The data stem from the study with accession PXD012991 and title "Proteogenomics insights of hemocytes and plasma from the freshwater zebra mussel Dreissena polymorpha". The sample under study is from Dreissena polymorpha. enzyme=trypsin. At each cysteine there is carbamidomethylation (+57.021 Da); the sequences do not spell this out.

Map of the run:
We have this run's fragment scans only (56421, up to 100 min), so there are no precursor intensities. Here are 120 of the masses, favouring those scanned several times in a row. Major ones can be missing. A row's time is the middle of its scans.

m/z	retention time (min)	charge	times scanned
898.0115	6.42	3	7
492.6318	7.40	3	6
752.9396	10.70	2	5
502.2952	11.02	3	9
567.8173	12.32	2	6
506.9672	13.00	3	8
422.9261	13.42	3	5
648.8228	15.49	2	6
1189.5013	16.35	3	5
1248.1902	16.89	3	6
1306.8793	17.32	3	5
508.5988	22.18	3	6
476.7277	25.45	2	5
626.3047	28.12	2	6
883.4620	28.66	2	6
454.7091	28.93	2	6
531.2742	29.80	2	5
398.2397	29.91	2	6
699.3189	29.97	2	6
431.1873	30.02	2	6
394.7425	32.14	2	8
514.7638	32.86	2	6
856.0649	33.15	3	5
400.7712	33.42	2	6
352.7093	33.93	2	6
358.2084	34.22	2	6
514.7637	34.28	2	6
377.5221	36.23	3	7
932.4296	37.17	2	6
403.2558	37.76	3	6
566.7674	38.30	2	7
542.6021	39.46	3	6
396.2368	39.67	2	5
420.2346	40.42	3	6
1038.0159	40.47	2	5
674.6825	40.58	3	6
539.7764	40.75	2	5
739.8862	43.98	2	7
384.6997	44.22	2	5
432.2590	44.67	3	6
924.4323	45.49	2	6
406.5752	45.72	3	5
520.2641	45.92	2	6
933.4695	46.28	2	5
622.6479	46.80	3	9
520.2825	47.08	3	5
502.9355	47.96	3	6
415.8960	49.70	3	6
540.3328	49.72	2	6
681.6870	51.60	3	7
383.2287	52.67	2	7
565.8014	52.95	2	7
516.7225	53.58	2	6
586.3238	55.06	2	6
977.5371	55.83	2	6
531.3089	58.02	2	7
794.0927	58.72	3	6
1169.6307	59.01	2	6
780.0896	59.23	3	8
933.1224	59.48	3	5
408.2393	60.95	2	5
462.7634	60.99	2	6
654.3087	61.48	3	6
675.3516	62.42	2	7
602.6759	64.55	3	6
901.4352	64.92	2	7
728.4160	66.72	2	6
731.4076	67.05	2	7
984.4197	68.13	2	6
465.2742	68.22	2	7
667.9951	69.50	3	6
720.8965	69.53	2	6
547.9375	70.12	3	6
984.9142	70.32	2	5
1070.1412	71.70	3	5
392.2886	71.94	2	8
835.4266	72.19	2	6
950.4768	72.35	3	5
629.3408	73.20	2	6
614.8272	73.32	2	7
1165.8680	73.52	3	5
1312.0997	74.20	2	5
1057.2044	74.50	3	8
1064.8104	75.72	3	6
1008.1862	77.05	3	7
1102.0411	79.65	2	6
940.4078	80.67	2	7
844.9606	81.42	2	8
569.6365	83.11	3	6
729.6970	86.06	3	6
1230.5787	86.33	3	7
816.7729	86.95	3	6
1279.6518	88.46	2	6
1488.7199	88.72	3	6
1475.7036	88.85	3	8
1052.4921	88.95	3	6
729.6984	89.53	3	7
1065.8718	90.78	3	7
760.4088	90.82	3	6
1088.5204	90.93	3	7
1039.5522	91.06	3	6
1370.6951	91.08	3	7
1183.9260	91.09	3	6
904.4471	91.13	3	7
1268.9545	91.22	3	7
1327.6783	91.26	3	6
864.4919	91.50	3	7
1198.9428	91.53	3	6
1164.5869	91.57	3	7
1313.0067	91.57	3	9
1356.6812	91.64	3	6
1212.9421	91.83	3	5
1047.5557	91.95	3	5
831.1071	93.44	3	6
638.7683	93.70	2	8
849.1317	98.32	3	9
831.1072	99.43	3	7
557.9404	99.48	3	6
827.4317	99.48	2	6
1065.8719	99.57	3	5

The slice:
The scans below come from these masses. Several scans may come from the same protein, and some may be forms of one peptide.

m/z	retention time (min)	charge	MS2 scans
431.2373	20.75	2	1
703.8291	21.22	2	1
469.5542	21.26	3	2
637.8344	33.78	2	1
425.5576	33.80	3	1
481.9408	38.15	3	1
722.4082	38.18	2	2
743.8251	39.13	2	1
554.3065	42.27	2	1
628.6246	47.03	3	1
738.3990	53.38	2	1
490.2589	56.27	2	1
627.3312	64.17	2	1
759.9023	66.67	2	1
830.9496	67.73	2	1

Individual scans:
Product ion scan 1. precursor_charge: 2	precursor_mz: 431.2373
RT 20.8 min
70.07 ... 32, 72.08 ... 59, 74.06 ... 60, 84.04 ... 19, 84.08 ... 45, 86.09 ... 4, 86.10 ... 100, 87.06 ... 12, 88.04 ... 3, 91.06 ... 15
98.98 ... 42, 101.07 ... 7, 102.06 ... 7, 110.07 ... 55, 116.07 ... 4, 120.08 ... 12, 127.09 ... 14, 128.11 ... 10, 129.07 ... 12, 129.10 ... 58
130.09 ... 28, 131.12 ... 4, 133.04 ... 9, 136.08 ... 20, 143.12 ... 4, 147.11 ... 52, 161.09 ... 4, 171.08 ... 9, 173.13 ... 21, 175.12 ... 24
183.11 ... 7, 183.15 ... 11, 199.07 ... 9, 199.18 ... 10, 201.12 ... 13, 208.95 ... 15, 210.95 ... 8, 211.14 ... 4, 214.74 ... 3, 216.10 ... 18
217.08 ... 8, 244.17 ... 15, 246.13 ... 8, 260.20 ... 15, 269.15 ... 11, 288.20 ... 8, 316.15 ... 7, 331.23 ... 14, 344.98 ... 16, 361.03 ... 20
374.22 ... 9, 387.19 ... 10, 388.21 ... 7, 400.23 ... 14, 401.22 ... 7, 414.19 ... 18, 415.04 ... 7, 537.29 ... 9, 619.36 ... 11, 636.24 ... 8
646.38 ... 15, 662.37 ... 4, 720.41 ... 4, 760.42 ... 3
Putative IDs:
- TNSEVAIK, probability 0.98
Fragment assignments: 147.11 -> y1; 260.20 -> y2; 331.23 -> y3; 646.38 -> y6; 760.42 -> y7; 216.10 -> b2; 129.10 -> y1-18; 130.09 -> y1-17; 199.07 -> b2-17; 74.06 -> a1; 316.15 -> int. SEV; 387.19 -> int. SEVA; 72.08 -> imm. V; 84.04 -> imm. E-18; 84.08 -> imm. K-17; 86.10 -> imm. L/I; 87.06 -> imm. N; 102.06 -> imm. E

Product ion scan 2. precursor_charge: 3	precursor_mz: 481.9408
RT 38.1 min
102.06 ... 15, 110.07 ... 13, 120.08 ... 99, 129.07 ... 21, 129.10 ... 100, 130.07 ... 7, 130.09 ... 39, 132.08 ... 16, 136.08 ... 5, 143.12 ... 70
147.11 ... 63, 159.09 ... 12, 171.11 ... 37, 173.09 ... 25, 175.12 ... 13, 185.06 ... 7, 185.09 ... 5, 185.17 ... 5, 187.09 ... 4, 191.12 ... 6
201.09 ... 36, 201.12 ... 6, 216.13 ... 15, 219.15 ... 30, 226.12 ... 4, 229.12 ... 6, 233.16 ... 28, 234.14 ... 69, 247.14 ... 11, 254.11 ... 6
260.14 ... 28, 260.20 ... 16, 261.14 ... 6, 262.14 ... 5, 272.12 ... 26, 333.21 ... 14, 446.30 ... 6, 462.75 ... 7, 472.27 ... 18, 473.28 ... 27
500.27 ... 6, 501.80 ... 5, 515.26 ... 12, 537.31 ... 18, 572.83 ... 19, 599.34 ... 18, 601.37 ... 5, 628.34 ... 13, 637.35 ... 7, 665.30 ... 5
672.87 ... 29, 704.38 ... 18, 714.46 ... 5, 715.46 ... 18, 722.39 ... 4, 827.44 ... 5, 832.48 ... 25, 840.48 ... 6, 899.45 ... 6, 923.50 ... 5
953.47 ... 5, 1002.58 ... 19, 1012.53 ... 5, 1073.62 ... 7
Putative IDs:
- VAEAAGIKEELVSK, probability 0.99
Fragment assignments: 147.11 -> y1; 234.14 -> y2; 333.21 -> y3; 446.30 -> y4; 704.38 -> y6; 832.48 -> y7; 473.28 -> y8^2; 1002.58 -> y9; 501.80 -> y9^2; 1073.62 -> y10; 537.31 -> y10^2; 572.83 -> y11^2; 637.35 -> y12^2; 672.87 -> y13^2; 171.11 -> b2; 129.10 -> y1-18; 130.09 -> y1-17; 216.13 -> y2-18; 628.34 -> y12-18^2; 143.12 -> a2; 129.07 -> int. AG; 173.09 -> int. AE-28; 201.09 -> int. AE; 254.11 -> int. AEA-18; 272.12 -> int. AEA; 500.27 -> int. IKEE; 102.06 -> imm. E

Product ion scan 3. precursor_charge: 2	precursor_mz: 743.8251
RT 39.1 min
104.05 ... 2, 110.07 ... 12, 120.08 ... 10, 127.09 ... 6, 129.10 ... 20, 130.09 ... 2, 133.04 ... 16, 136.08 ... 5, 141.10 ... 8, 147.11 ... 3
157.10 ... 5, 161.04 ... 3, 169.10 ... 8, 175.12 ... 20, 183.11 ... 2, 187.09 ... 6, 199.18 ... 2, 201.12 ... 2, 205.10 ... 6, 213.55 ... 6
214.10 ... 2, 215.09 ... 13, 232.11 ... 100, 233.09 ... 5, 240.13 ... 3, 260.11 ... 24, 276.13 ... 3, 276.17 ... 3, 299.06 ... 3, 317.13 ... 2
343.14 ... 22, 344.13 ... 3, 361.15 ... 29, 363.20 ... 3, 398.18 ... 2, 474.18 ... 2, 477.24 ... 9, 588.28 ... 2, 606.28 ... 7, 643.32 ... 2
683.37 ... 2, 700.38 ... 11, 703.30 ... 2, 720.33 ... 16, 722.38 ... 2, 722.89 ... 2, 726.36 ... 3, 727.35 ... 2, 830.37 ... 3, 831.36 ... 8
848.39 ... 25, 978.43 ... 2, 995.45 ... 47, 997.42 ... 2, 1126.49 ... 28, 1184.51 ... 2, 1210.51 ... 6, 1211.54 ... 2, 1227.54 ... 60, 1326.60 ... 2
Putative IDs:
- CVTMFQNENSTR, probability 0.99
Fragment assignments: 175.12 -> y1; 276.17 -> y2; 363.20 -> y3; 477.24 -> y4; 606.28 -> y5; 720.33 -> y6; 848.39 -> y7; 995.45 -> y8; 1126.49 -> y9; 1227.54 -> y10; 1326.60 -> y11; 260.11 -> b2; 361.15 -> b3; 588.28 -> y5-18; 703.30 -> y6-17; 830.37 -> y7-18; 831.36 -> y7-17; 978.43 -> y8-17; 1210.51 -> y10-17; 343.14 -> b3-18; 474.18 -> b4-18; 133.04 -> a1; 232.11 -> a2; 183.11 -> int. VT-18; 201.12 -> int. VT; 205.10 -> int. TM-28; 215.09 -> int. TM-18; 233.09 -> int. TM; 276.13 -> int. FQ; 104.05 -> imm. M; 120.08 -> imm. F

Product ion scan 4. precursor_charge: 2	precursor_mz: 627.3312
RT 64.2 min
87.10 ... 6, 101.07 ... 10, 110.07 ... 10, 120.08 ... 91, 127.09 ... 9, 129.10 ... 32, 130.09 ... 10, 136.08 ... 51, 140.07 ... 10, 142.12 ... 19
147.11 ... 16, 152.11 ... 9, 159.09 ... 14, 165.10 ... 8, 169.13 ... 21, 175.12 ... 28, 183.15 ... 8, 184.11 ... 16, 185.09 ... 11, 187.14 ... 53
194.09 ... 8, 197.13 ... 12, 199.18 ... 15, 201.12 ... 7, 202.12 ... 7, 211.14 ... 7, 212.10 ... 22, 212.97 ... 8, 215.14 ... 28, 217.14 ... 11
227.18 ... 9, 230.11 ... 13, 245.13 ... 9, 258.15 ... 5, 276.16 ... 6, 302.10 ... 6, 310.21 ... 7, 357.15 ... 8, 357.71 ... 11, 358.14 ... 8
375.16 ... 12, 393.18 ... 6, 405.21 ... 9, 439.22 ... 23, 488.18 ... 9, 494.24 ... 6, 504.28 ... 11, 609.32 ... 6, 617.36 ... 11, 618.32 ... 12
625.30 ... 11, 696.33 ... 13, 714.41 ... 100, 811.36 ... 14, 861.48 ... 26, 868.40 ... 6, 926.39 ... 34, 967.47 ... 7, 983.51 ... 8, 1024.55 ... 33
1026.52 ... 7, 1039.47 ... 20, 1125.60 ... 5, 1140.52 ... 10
Putative IDs:
- QTYFPLVTER, probability 0.99
Fragment assignments: 175.12 -> y1; 405.21 -> y3; 504.28 -> y4; 617.36 -> y5; 714.41 -> y6; 357.71 -> y6^2; 861.48 -> y7; 1024.55 -> y8; 1125.60 -> y9; 230.11 -> b2; 393.18 -> b3; 212.10 -> b2-18; 375.16 -> b3-18; 101.07 -> a1; 202.12 -> a2; 618.32 -> parent-18^2; 183.15 -> int. PL-28; 201.12 -> int. VT; 211.14 -> int. PL; 310.21 -> int. PLV; 120.08 -> imm. F; 136.08 -> imm. Y
Probable co-eluting peptide: LTIDDAWYEK (2+), giving 147.11 -> y1; 215.14 -> b2; 276.16 -> y2; 439.22 -> y3; 625.30 -> y4; 811.36 -> y6; 926.39 -> y7; 1039.47 -> y8; 1140.52 -> y9

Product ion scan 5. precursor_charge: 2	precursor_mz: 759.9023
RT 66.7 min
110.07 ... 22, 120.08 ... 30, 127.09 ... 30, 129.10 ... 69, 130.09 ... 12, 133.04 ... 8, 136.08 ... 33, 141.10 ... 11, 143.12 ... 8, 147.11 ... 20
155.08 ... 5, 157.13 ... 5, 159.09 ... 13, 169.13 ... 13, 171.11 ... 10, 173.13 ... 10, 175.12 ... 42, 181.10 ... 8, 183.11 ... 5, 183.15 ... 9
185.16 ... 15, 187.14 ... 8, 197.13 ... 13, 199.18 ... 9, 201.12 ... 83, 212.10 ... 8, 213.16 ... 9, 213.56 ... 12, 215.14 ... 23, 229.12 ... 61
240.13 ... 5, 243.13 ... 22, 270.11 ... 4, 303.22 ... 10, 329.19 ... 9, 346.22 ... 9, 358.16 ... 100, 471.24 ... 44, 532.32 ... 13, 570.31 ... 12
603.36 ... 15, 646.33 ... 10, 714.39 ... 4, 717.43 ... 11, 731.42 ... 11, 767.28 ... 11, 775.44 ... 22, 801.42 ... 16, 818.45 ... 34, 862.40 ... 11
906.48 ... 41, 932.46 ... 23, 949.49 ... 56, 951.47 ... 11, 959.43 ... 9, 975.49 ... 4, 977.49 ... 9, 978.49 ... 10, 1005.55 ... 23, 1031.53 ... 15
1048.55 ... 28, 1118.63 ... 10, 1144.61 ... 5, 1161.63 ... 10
Putative IDs:
- DIELVMSQASVK[Carbamyl]R, probability 0.90
Fragment assignments: 175.12 -> y1; 346.22 -> y2; 532.32 -> y4; 603.36 -> y5; 731.42 -> y6; 818.45 -> y7; 949.49 -> y8; 1048.55 -> y9; 1161.63 -> y10; 229.12 -> b2; 358.16 -> b3; 471.24 -> b4; 570.31 -> b5; 329.19 -> y2-17; 714.39 -> y6-17; 801.42 -> y7-17; 932.46 -> y8-17; 1031.53 -> y9-17; 1144.61 -> y10-17; 201.12 -> a2; 185.16 -> int. LV-28; 213.16 -> int. LV; 215.14 -> int. IE-28; 243.13 -> int. IE

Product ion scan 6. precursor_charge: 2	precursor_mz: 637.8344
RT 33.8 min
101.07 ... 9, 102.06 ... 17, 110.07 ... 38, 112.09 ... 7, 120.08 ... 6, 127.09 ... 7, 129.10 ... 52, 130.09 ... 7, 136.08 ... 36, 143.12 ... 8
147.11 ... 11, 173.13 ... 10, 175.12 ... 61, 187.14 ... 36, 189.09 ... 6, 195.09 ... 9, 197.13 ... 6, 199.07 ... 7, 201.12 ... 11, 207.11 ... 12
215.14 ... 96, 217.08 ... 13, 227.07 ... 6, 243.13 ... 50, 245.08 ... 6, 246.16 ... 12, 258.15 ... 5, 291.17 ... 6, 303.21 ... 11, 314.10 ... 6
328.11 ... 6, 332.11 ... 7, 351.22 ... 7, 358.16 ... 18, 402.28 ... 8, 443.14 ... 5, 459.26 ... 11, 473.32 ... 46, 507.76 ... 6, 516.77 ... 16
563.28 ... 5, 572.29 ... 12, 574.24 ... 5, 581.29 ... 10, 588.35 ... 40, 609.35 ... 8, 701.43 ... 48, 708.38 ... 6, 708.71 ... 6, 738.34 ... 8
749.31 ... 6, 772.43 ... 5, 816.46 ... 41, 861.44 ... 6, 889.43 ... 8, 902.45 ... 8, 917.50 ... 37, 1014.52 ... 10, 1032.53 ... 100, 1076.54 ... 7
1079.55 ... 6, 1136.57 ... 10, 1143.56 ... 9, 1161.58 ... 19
Putative IDs:
- LEDTDLDAVKR, probability 0.99
Fragment assignments: 175.12 -> y1; 303.21 -> y2; 402.28 -> y3; 473.32 -> y4; 588.35 -> y5; 701.43 -> y6; 351.22 -> y6^2; 816.46 -> y7; 917.50 -> y8; 459.26 -> y8^2; 1032.53 -> y9; 516.77 -> y9^2; 1161.58 -> y10; 581.29 -> y10^2; 243.13 -> b2; 358.16 -> b3; 574.24 -> b5; 1014.52 -> y9-18; 507.76 -> y9-18^2; 1143.56 -> y10-18; 572.29 -> y10-18^2; 215.14 -> a2; 189.09 -> int. DT-28; 199.07 -> int. DT-18; 217.08 -> int. DT; 227.07 -> int. ED-18; 245.08 -> int. ED; 314.10 -> int. DTD-18; 332.11 -> int. DTD; 102.06 -> imm. E; 112.09 -> imm. R-17

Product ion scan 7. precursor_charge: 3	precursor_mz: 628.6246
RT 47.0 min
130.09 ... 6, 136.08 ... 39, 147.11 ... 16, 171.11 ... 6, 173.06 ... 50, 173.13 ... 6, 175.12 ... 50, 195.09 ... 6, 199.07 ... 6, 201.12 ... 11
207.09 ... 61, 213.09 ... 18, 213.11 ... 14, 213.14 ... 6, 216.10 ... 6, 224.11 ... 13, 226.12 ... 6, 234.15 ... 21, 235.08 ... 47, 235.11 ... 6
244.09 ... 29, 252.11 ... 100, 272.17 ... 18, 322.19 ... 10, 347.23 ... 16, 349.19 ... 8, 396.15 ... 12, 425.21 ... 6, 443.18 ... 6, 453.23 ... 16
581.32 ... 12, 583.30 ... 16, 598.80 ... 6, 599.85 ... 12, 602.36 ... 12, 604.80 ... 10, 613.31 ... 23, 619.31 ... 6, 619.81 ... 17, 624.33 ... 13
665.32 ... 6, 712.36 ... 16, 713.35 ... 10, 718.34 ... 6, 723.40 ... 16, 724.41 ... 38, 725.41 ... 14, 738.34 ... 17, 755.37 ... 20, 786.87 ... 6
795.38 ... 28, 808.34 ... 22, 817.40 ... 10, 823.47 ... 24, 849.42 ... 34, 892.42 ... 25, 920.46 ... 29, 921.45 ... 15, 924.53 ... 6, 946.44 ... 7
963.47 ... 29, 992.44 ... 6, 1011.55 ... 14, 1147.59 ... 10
Putative IDs:
- HNPDTENLAHMK[Carbamyl]MFR, probability 0.80
- something unlisted, probability 0.20
Fragment assignments: 175.12 -> y1; 322.19 -> y2; 453.23 -> y3; 624.33 -> y4; 755.37 -> y5; 892.42 -> y6; 963.47 -> y7; 252.11 -> b2; 992.44 -> b9; 738.34 -> y5-17; 946.44 -> y7-17; 235.08 -> b2-17; 396.15 -> b7-17^2; 224.11 -> a2; 443.18 -> int. PDTE

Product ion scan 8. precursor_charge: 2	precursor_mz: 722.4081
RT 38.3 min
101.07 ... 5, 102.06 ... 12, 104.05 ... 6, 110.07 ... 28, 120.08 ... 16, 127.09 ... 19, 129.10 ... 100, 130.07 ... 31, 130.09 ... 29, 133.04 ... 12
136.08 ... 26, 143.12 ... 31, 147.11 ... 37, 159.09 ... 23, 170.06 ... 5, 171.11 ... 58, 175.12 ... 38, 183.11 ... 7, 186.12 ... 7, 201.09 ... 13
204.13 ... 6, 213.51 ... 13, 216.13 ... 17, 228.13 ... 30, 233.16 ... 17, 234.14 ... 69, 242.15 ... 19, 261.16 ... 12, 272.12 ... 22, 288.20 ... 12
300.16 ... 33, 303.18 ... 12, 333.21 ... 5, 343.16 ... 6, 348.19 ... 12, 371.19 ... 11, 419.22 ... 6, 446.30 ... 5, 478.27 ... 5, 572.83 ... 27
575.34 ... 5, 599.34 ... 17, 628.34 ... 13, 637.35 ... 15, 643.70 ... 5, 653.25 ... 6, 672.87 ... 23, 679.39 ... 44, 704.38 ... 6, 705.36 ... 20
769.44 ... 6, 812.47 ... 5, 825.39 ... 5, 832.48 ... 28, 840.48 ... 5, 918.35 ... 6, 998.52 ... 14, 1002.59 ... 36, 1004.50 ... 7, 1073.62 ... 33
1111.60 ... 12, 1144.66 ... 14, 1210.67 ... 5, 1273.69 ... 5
The same neutral mass as scan 2, in a different charge state and at about the same time. The peaks in common include scan 2's y4, y6, y7, y9, y10, y11^2, y12^2 and y13^2.
Putative IDs:
- VAEAAGIKEELVSK, probability 0.99
Fragment assignments: 147.11 -> y1; 234.14 -> y2; 333.21 -> y3; 446.30 -> y4; 575.34 -> y5; 704.38 -> y6; 832.48 -> y7; 1002.59 -> y9; 1073.62 -> y10; 1144.66 -> y11; 572.83 -> y11^2; 1273.69 -> y12; 637.35 -> y12^2; 672.87 -> y13^2; 171.11 -> b2; 300.16 -> b3; 371.19 -> b4; 998.52 -> b10; 1111.60 -> b11; 1210.67 -> b12; 129.10 -> y1-18; 130.09 -> y1-17; 216.13 -> y2-18; 628.34 -> y12-18^2; 143.12 -> a2; 201.09 -> int. AE; 242.15 -> int. AGI; 272.12 -> int. AEA; 343.16 -> int. AEAA; 102.06 -> imm. E

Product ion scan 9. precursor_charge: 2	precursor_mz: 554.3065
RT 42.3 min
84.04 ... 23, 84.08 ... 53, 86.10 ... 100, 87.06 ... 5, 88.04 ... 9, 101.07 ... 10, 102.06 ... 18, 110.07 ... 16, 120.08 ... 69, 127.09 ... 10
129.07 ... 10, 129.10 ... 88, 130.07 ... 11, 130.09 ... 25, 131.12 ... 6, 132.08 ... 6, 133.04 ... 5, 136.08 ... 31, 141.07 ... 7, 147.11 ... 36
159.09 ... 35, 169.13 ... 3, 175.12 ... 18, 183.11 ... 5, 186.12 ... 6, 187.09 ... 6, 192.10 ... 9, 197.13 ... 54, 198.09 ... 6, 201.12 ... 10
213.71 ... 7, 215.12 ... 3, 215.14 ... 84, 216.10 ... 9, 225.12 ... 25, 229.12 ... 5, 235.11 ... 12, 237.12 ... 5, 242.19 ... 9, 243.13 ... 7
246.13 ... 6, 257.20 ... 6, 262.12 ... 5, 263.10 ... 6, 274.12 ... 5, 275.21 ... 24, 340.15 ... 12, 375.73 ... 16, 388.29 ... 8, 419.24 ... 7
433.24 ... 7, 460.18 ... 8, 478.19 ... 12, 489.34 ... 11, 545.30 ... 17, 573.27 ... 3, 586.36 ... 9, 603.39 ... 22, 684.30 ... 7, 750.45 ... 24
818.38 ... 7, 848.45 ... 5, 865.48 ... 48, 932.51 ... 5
Putative IDs:
- ELDFNTLKK, probability 0.99
Fragment assignments: 147.11 -> y1; 275.21 -> y2; 388.29 -> y3; 489.34 -> y4; 603.39 -> y5; 750.45 -> y6; 375.73 -> y6^2; 865.48 -> y7; 433.24 -> y7^2; 243.13 -> b2; 129.10 -> y1-18; 130.09 -> y1-17; 257.20 -> y2-18; 586.36 -> y5-17; 848.45 -> y7-17; 225.12 -> b2-18; 340.15 -> b3-18; 102.06 -> a1; 215.14 -> a2; 545.30 -> parent-18^2; 198.09 -> int. NT-18; 201.12 -> int. LD-28; 216.10 -> int. NT; 229.12 -> int. LD; 235.11 -> int. DF-28; 242.19 -> int. LK; 262.12 -> int. FN; 263.10 -> int. DF; 84.04 -> imm. E-18; 84.08 -> imm. K-17; 86.10 -> imm. L/I; 87.06 -> imm. N; 88.04 -> imm. D; 120.08 -> imm. F

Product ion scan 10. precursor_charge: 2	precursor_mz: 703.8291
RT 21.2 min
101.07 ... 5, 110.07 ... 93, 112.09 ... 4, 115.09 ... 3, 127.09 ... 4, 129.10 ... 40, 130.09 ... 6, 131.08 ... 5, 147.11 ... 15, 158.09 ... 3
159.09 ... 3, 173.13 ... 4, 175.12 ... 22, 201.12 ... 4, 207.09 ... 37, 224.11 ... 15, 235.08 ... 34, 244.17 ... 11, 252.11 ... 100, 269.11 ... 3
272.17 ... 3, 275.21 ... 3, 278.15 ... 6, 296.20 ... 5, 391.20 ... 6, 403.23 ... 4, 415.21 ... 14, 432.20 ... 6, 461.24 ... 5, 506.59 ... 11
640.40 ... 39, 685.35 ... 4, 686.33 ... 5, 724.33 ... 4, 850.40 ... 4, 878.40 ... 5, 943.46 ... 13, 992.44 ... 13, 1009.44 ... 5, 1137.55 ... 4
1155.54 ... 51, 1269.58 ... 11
Putative IDs:
- HNPDTENLAHMK, probability 0.99
Fragment assignments: 147.11 -> y1; 278.15 -> y2; 415.21 -> y3; 943.46 -> y8; 1155.54 -> y10; 1269.58 -> y11; 252.11 -> b2; 992.44 -> b9; 129.10 -> y1-18; 130.09 -> y1-17; 235.08 -> b2-17; 224.11 -> a2; 269.11 -> int. HM; 110.07 -> imm. H

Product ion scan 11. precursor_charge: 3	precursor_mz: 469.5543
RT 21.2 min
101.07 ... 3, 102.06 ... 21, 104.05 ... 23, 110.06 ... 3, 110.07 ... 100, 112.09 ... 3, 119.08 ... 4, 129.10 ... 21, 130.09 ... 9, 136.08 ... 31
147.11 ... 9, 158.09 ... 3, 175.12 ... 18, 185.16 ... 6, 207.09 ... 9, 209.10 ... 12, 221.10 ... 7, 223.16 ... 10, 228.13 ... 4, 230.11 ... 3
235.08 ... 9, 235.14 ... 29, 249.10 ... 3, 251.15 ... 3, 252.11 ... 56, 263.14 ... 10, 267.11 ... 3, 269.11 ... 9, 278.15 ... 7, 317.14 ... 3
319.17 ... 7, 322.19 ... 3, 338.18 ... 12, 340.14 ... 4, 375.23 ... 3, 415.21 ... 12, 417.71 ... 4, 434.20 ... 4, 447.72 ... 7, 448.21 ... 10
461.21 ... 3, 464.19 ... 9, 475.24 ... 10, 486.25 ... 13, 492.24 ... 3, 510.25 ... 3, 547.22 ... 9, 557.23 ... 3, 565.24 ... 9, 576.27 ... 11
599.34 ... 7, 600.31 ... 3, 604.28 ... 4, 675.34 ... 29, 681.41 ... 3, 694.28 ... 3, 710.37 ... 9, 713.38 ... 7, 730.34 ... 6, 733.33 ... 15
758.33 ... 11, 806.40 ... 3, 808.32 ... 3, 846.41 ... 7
The same neutral mass as scan 10, at another charge and at about the same time. Shared peaks include that scan's b2, y1, y2 and y3.
Putative IDs:
- HNPDTENLAHMK, probability 0.99
Fragment assignments: 147.11 -> y1; 278.15 -> y2; 415.21 -> y3; 486.25 -> y4; 599.34 -> y5; 713.38 -> y6; 252.11 -> b2; 464.19 -> b4; 565.24 -> b5; 694.28 -> b6; 808.32 -> b7; 129.10 -> y1-18; 130.09 -> y1-17; 235.08 -> b2-17; 547.22 -> b5-18; 209.10 -> int. AH; 228.13 -> int. NL; 269.11 -> int. HM; 322.19 -> int. LAH; 340.14 -> int. AHM; 102.06 -> imm. E; 104.05 -> imm. M; 110.07 -> imm. H

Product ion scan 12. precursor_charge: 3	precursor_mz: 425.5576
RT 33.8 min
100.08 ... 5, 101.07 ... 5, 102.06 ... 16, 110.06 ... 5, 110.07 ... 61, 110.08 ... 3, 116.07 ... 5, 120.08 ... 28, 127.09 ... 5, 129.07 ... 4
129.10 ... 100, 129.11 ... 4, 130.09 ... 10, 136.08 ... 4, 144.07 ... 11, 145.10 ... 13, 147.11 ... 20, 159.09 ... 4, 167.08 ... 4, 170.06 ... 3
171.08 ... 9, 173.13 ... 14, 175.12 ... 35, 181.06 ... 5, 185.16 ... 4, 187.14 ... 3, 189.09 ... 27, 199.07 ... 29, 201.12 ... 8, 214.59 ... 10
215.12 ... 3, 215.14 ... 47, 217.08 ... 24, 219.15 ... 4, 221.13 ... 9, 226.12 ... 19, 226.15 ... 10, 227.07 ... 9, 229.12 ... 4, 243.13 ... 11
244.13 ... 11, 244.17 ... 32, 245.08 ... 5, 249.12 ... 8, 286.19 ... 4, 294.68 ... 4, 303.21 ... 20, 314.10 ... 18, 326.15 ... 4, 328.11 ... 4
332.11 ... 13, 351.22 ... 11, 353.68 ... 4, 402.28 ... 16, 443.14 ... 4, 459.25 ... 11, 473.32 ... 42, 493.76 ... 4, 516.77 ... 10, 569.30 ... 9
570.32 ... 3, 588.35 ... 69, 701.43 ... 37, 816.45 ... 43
Same neutral mass as scan 6, at another charge and at about the same time. Recurring here: scan 6's y3, y4, y5, y6, y6^2, y7, y8^2 and y9^2.
Putative IDs:
- LEDTDLDAVKR, probability 0.99
Fragment assignments: 175.12 -> y1; 303.21 -> y2; 402.28 -> y3; 473.32 -> y4; 588.35 -> y5; 294.68 -> y5^2; 701.43 -> y6; 351.22 -> y6^2; 816.45 -> y7; 459.25 -> y8^2; 516.77 -> y9^2; 243.13 -> b2; 286.19 -> y2-17; 215.14 -> a2; 314.10 -> int. DTD-18; 332.11 -> int. DTD; 102.06 -> imm. E; 129.11 -> imm. R

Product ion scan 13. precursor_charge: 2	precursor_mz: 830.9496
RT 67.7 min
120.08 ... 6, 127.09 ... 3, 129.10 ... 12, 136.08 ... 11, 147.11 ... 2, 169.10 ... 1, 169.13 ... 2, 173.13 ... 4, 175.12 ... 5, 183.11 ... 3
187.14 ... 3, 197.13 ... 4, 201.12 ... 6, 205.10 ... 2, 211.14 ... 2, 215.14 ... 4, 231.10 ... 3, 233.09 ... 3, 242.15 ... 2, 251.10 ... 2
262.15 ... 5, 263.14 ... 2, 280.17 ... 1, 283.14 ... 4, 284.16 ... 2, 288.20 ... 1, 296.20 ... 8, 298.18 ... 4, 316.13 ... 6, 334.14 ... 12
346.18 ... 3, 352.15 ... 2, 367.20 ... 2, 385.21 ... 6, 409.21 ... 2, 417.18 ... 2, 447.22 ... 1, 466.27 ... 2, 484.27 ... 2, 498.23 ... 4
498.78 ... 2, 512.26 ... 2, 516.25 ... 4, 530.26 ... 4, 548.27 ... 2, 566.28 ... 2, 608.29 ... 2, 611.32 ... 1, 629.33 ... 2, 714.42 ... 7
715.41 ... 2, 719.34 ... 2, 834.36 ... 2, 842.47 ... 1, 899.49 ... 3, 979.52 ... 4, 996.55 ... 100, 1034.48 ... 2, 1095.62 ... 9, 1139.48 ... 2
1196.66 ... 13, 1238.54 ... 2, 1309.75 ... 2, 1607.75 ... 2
Putative IDs:
- YSTLTVPGQPLLESR, probability 0.99
Fragment assignments: 175.12 -> y1; 262.15 -> y2; 714.42 -> y6; 842.47 -> y7; 899.49 -> y8; 996.55 -> y9; 498.78 -> y9^2; 1095.62 -> y10; 1196.66 -> y11; 1309.75 -> y12; 251.10 -> b2; 352.15 -> b3; 566.28 -> b5; 979.52 -> y9-17; 233.09 -> b2-18; 334.14 -> b3-18; 447.22 -> b4-18; 548.27 -> b5-18; 169.13 -> int. VP-28; 173.13 -> int. TV-28; 183.11 -> int. TV-18; 187.14 -> int. TL-28; 197.13 -> int. VP; 201.12 -> int. TV; 211.14 -> int. PL; 215.14 -> int. TL; 280.17 -> int. TVP-18; 283.14 -> int. PGQ; 298.18 -> int. TVP; 136.08 -> imm. Y

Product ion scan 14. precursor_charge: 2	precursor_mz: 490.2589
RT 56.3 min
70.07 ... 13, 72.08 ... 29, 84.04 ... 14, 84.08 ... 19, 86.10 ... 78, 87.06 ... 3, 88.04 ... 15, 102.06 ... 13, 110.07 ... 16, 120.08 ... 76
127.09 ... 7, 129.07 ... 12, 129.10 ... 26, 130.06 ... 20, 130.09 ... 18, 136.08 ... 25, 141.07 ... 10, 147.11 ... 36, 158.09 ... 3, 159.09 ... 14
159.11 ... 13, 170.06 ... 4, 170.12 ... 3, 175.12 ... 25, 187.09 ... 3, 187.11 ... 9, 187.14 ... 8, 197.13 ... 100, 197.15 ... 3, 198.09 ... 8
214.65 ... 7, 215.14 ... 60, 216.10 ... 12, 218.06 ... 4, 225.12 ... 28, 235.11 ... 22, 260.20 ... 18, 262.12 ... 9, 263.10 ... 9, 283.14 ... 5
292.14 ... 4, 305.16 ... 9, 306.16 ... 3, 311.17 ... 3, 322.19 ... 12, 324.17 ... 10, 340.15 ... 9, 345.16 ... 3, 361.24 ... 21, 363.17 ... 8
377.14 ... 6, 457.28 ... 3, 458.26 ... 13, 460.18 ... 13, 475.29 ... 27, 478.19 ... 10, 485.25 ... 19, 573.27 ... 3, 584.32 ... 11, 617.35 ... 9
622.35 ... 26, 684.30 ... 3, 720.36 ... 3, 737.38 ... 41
Relative to scan 9, this peptide measures about 128.10 Da lighter. Recurring here: that scan's y1. Moved by the same mass: scan 9's y3 to 260.20 (y2 here), y4 to 361.24 (y3 here), y5 to 475.29 (y4 here), y6 to 622.35 (y5 here), y7 to 737.38 (y6 here).
Putative IDs:
- ELDFNTLK, probability 0.99
Fragment assignments: 147.11 -> y1; 260.20 -> y2; 361.24 -> y3; 475.29 -> y4; 622.35 -> y5; 737.38 -> y6; 129.10 -> y1-18; 130.09 -> y1-17; 457.28 -> y4-18; 458.26 -> y4-17; 720.36 -> y6-17; 225.12 -> b2-18; 340.15 -> b3-18; 102.06 -> a1; 215.14 -> a2; 198.09 -> int. NT-18; 216.10 -> int. NT; 235.11 -> int. DF-28; 262.12 -> int. FN; 263.10 -> int. DF; 345.16 -> int. FNT-18; 363.17 -> int. FNT; 377.14 -> int. DFN; 478.19 -> int. DFNT; 84.04 -> imm. E-18; 84.08 -> imm. K-17; 86.10 -> imm. L/I; 87.06 -> imm. N; 88.04 -> imm. D; 120.08 -> imm. F

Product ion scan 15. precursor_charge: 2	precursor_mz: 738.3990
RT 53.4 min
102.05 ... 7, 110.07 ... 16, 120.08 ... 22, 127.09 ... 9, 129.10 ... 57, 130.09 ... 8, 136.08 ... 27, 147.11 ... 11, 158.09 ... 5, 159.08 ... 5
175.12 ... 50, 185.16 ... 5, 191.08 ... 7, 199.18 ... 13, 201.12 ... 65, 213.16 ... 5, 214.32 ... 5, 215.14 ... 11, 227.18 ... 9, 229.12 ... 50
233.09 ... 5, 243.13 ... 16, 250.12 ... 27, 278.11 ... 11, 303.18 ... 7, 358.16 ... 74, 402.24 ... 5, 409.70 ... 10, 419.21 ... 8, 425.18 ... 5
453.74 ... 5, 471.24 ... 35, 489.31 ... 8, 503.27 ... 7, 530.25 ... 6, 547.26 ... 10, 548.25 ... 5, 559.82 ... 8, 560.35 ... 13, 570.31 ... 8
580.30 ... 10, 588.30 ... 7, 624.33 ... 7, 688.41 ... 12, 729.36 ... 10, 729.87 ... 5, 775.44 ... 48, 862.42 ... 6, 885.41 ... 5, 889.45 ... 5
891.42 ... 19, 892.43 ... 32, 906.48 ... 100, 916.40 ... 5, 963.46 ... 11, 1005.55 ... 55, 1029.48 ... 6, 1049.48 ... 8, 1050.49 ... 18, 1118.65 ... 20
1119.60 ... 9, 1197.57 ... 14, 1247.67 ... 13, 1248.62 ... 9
Relative to scan 5, the neutral mass is about 43.01 Da lighter. The peaks in common include scan 5's b2, b3, b4, b5 and y1. Moved by the same mass: scan 5's y4 to 489.31, y5 to 560.35, y6 to 688.41, y7 to 775.44, y8 to 906.48.
Putative IDs:
- DIELVMSQASVKR, probability 0.99
Fragment assignments: 175.12 -> y1; 489.31 -> y4; 560.35 -> y5; 688.41 -> y6; 775.44 -> y7; 906.48 -> y8; 453.74 -> y8^2; 1005.55 -> y9; 503.27 -> y9^2; 1118.65 -> y10; 559.82 -> y10^2; 1247.67 -> y11; 624.33 -> y11^2; 229.12 -> b2; 358.16 -> b3; 471.24 -> b4; 570.31 -> b5; 158.09 -> y1-17; 889.45 -> y8-17; 201.12 -> a2; 729.87 -> parent-17^2; 159.08 -> int. AS; 185.16 -> int. LV-28; 213.16 -> int. LV; 215.14 -> int. IE-28; 243.13 -> int. IE; 102.05 -> imm. E

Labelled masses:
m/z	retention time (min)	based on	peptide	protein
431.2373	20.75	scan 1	TNSEVAIK	protein kinase C (A0A9D4L9S1)
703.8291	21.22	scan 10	HNPDTENLAHMK	Endoplasmic reticulum transmembrane protein (A0A9D4MSU0)
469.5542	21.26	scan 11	HNPDTENLAHMK	Endoplasmic reticulum transmembrane protein (A0A9D4MSU0)
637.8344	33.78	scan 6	LEDTDLDAVKR	Endoplasmic reticulum transmembrane protein (A0A9D4MSU0)
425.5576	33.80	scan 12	LEDTDLDAVKR	Endoplasmic reticulum transmembrane protein (A0A9D4MSU0)
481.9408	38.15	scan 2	VAEAAGIKEELVSK	NAC-A/B domain-containing protein (A0A9D3YUQ8)
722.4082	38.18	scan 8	VAEAAGIKEELVSK	NAC-A/B domain-containing protein (A0A9D3YUQ8)
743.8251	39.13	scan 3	CVTMFQNENSTR	protein kinase C (A0A9D4L9S1)
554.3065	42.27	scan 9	ELDFNTLKK	Endoplasmic reticulum transmembrane protein (A0A9D4MSU0)
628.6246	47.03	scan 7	HNPDTENLAHMK[Carbamyl]MFR (uncertain)	Endoplasmic reticulum transmembrane protein (A0A9D4MSU0), if the peptide is right
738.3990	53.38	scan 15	DIELVMSQASVKR	NAC-A/B domain-containing protein (A0A9D3YUQ8)
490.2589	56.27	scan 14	ELDFNTLK	Endoplasmic reticulum transmembrane protein (A0A9D4MSU0)
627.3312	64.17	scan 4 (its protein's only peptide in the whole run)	QTYFPLVTER	Autophagy protein 5 (A0A9D4D4Z3) (rests on one peptide)
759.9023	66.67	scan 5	DIELVMSQASVK[Carbamyl]R	NAC-A/B domain-containing protein (A0A9D3YUQ8)
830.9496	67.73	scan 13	YSTLTVPGQPLLESR	protein kinase C (A0A9D4L9S1)

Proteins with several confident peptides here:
- Scans 1, 3 and 13: 3 peptides of protein kinase C (DPMN_096446, A0A9D4L9S1). These scans cover residues 136-150, 349-360 and 500-507 of its 806 residues.
- Scans 2, 5, 8 and 15: 2 peptides of NAC-A/B domain-containing protein (DPMN_080281, A0A9D3YUQ8). These scans cover residues 43-56 and 172-184 of its 207 residues.
- Scans 6, 9, 10, 11, 12 and 14: 4 peptides of Endoplasmic reticulum transmembrane protein (DPMN_005092, A0A9D4MSU0). These scans cover residues 84-95, 163-173 and 199-207 of its 227 residues. Scan 7 may belong here too.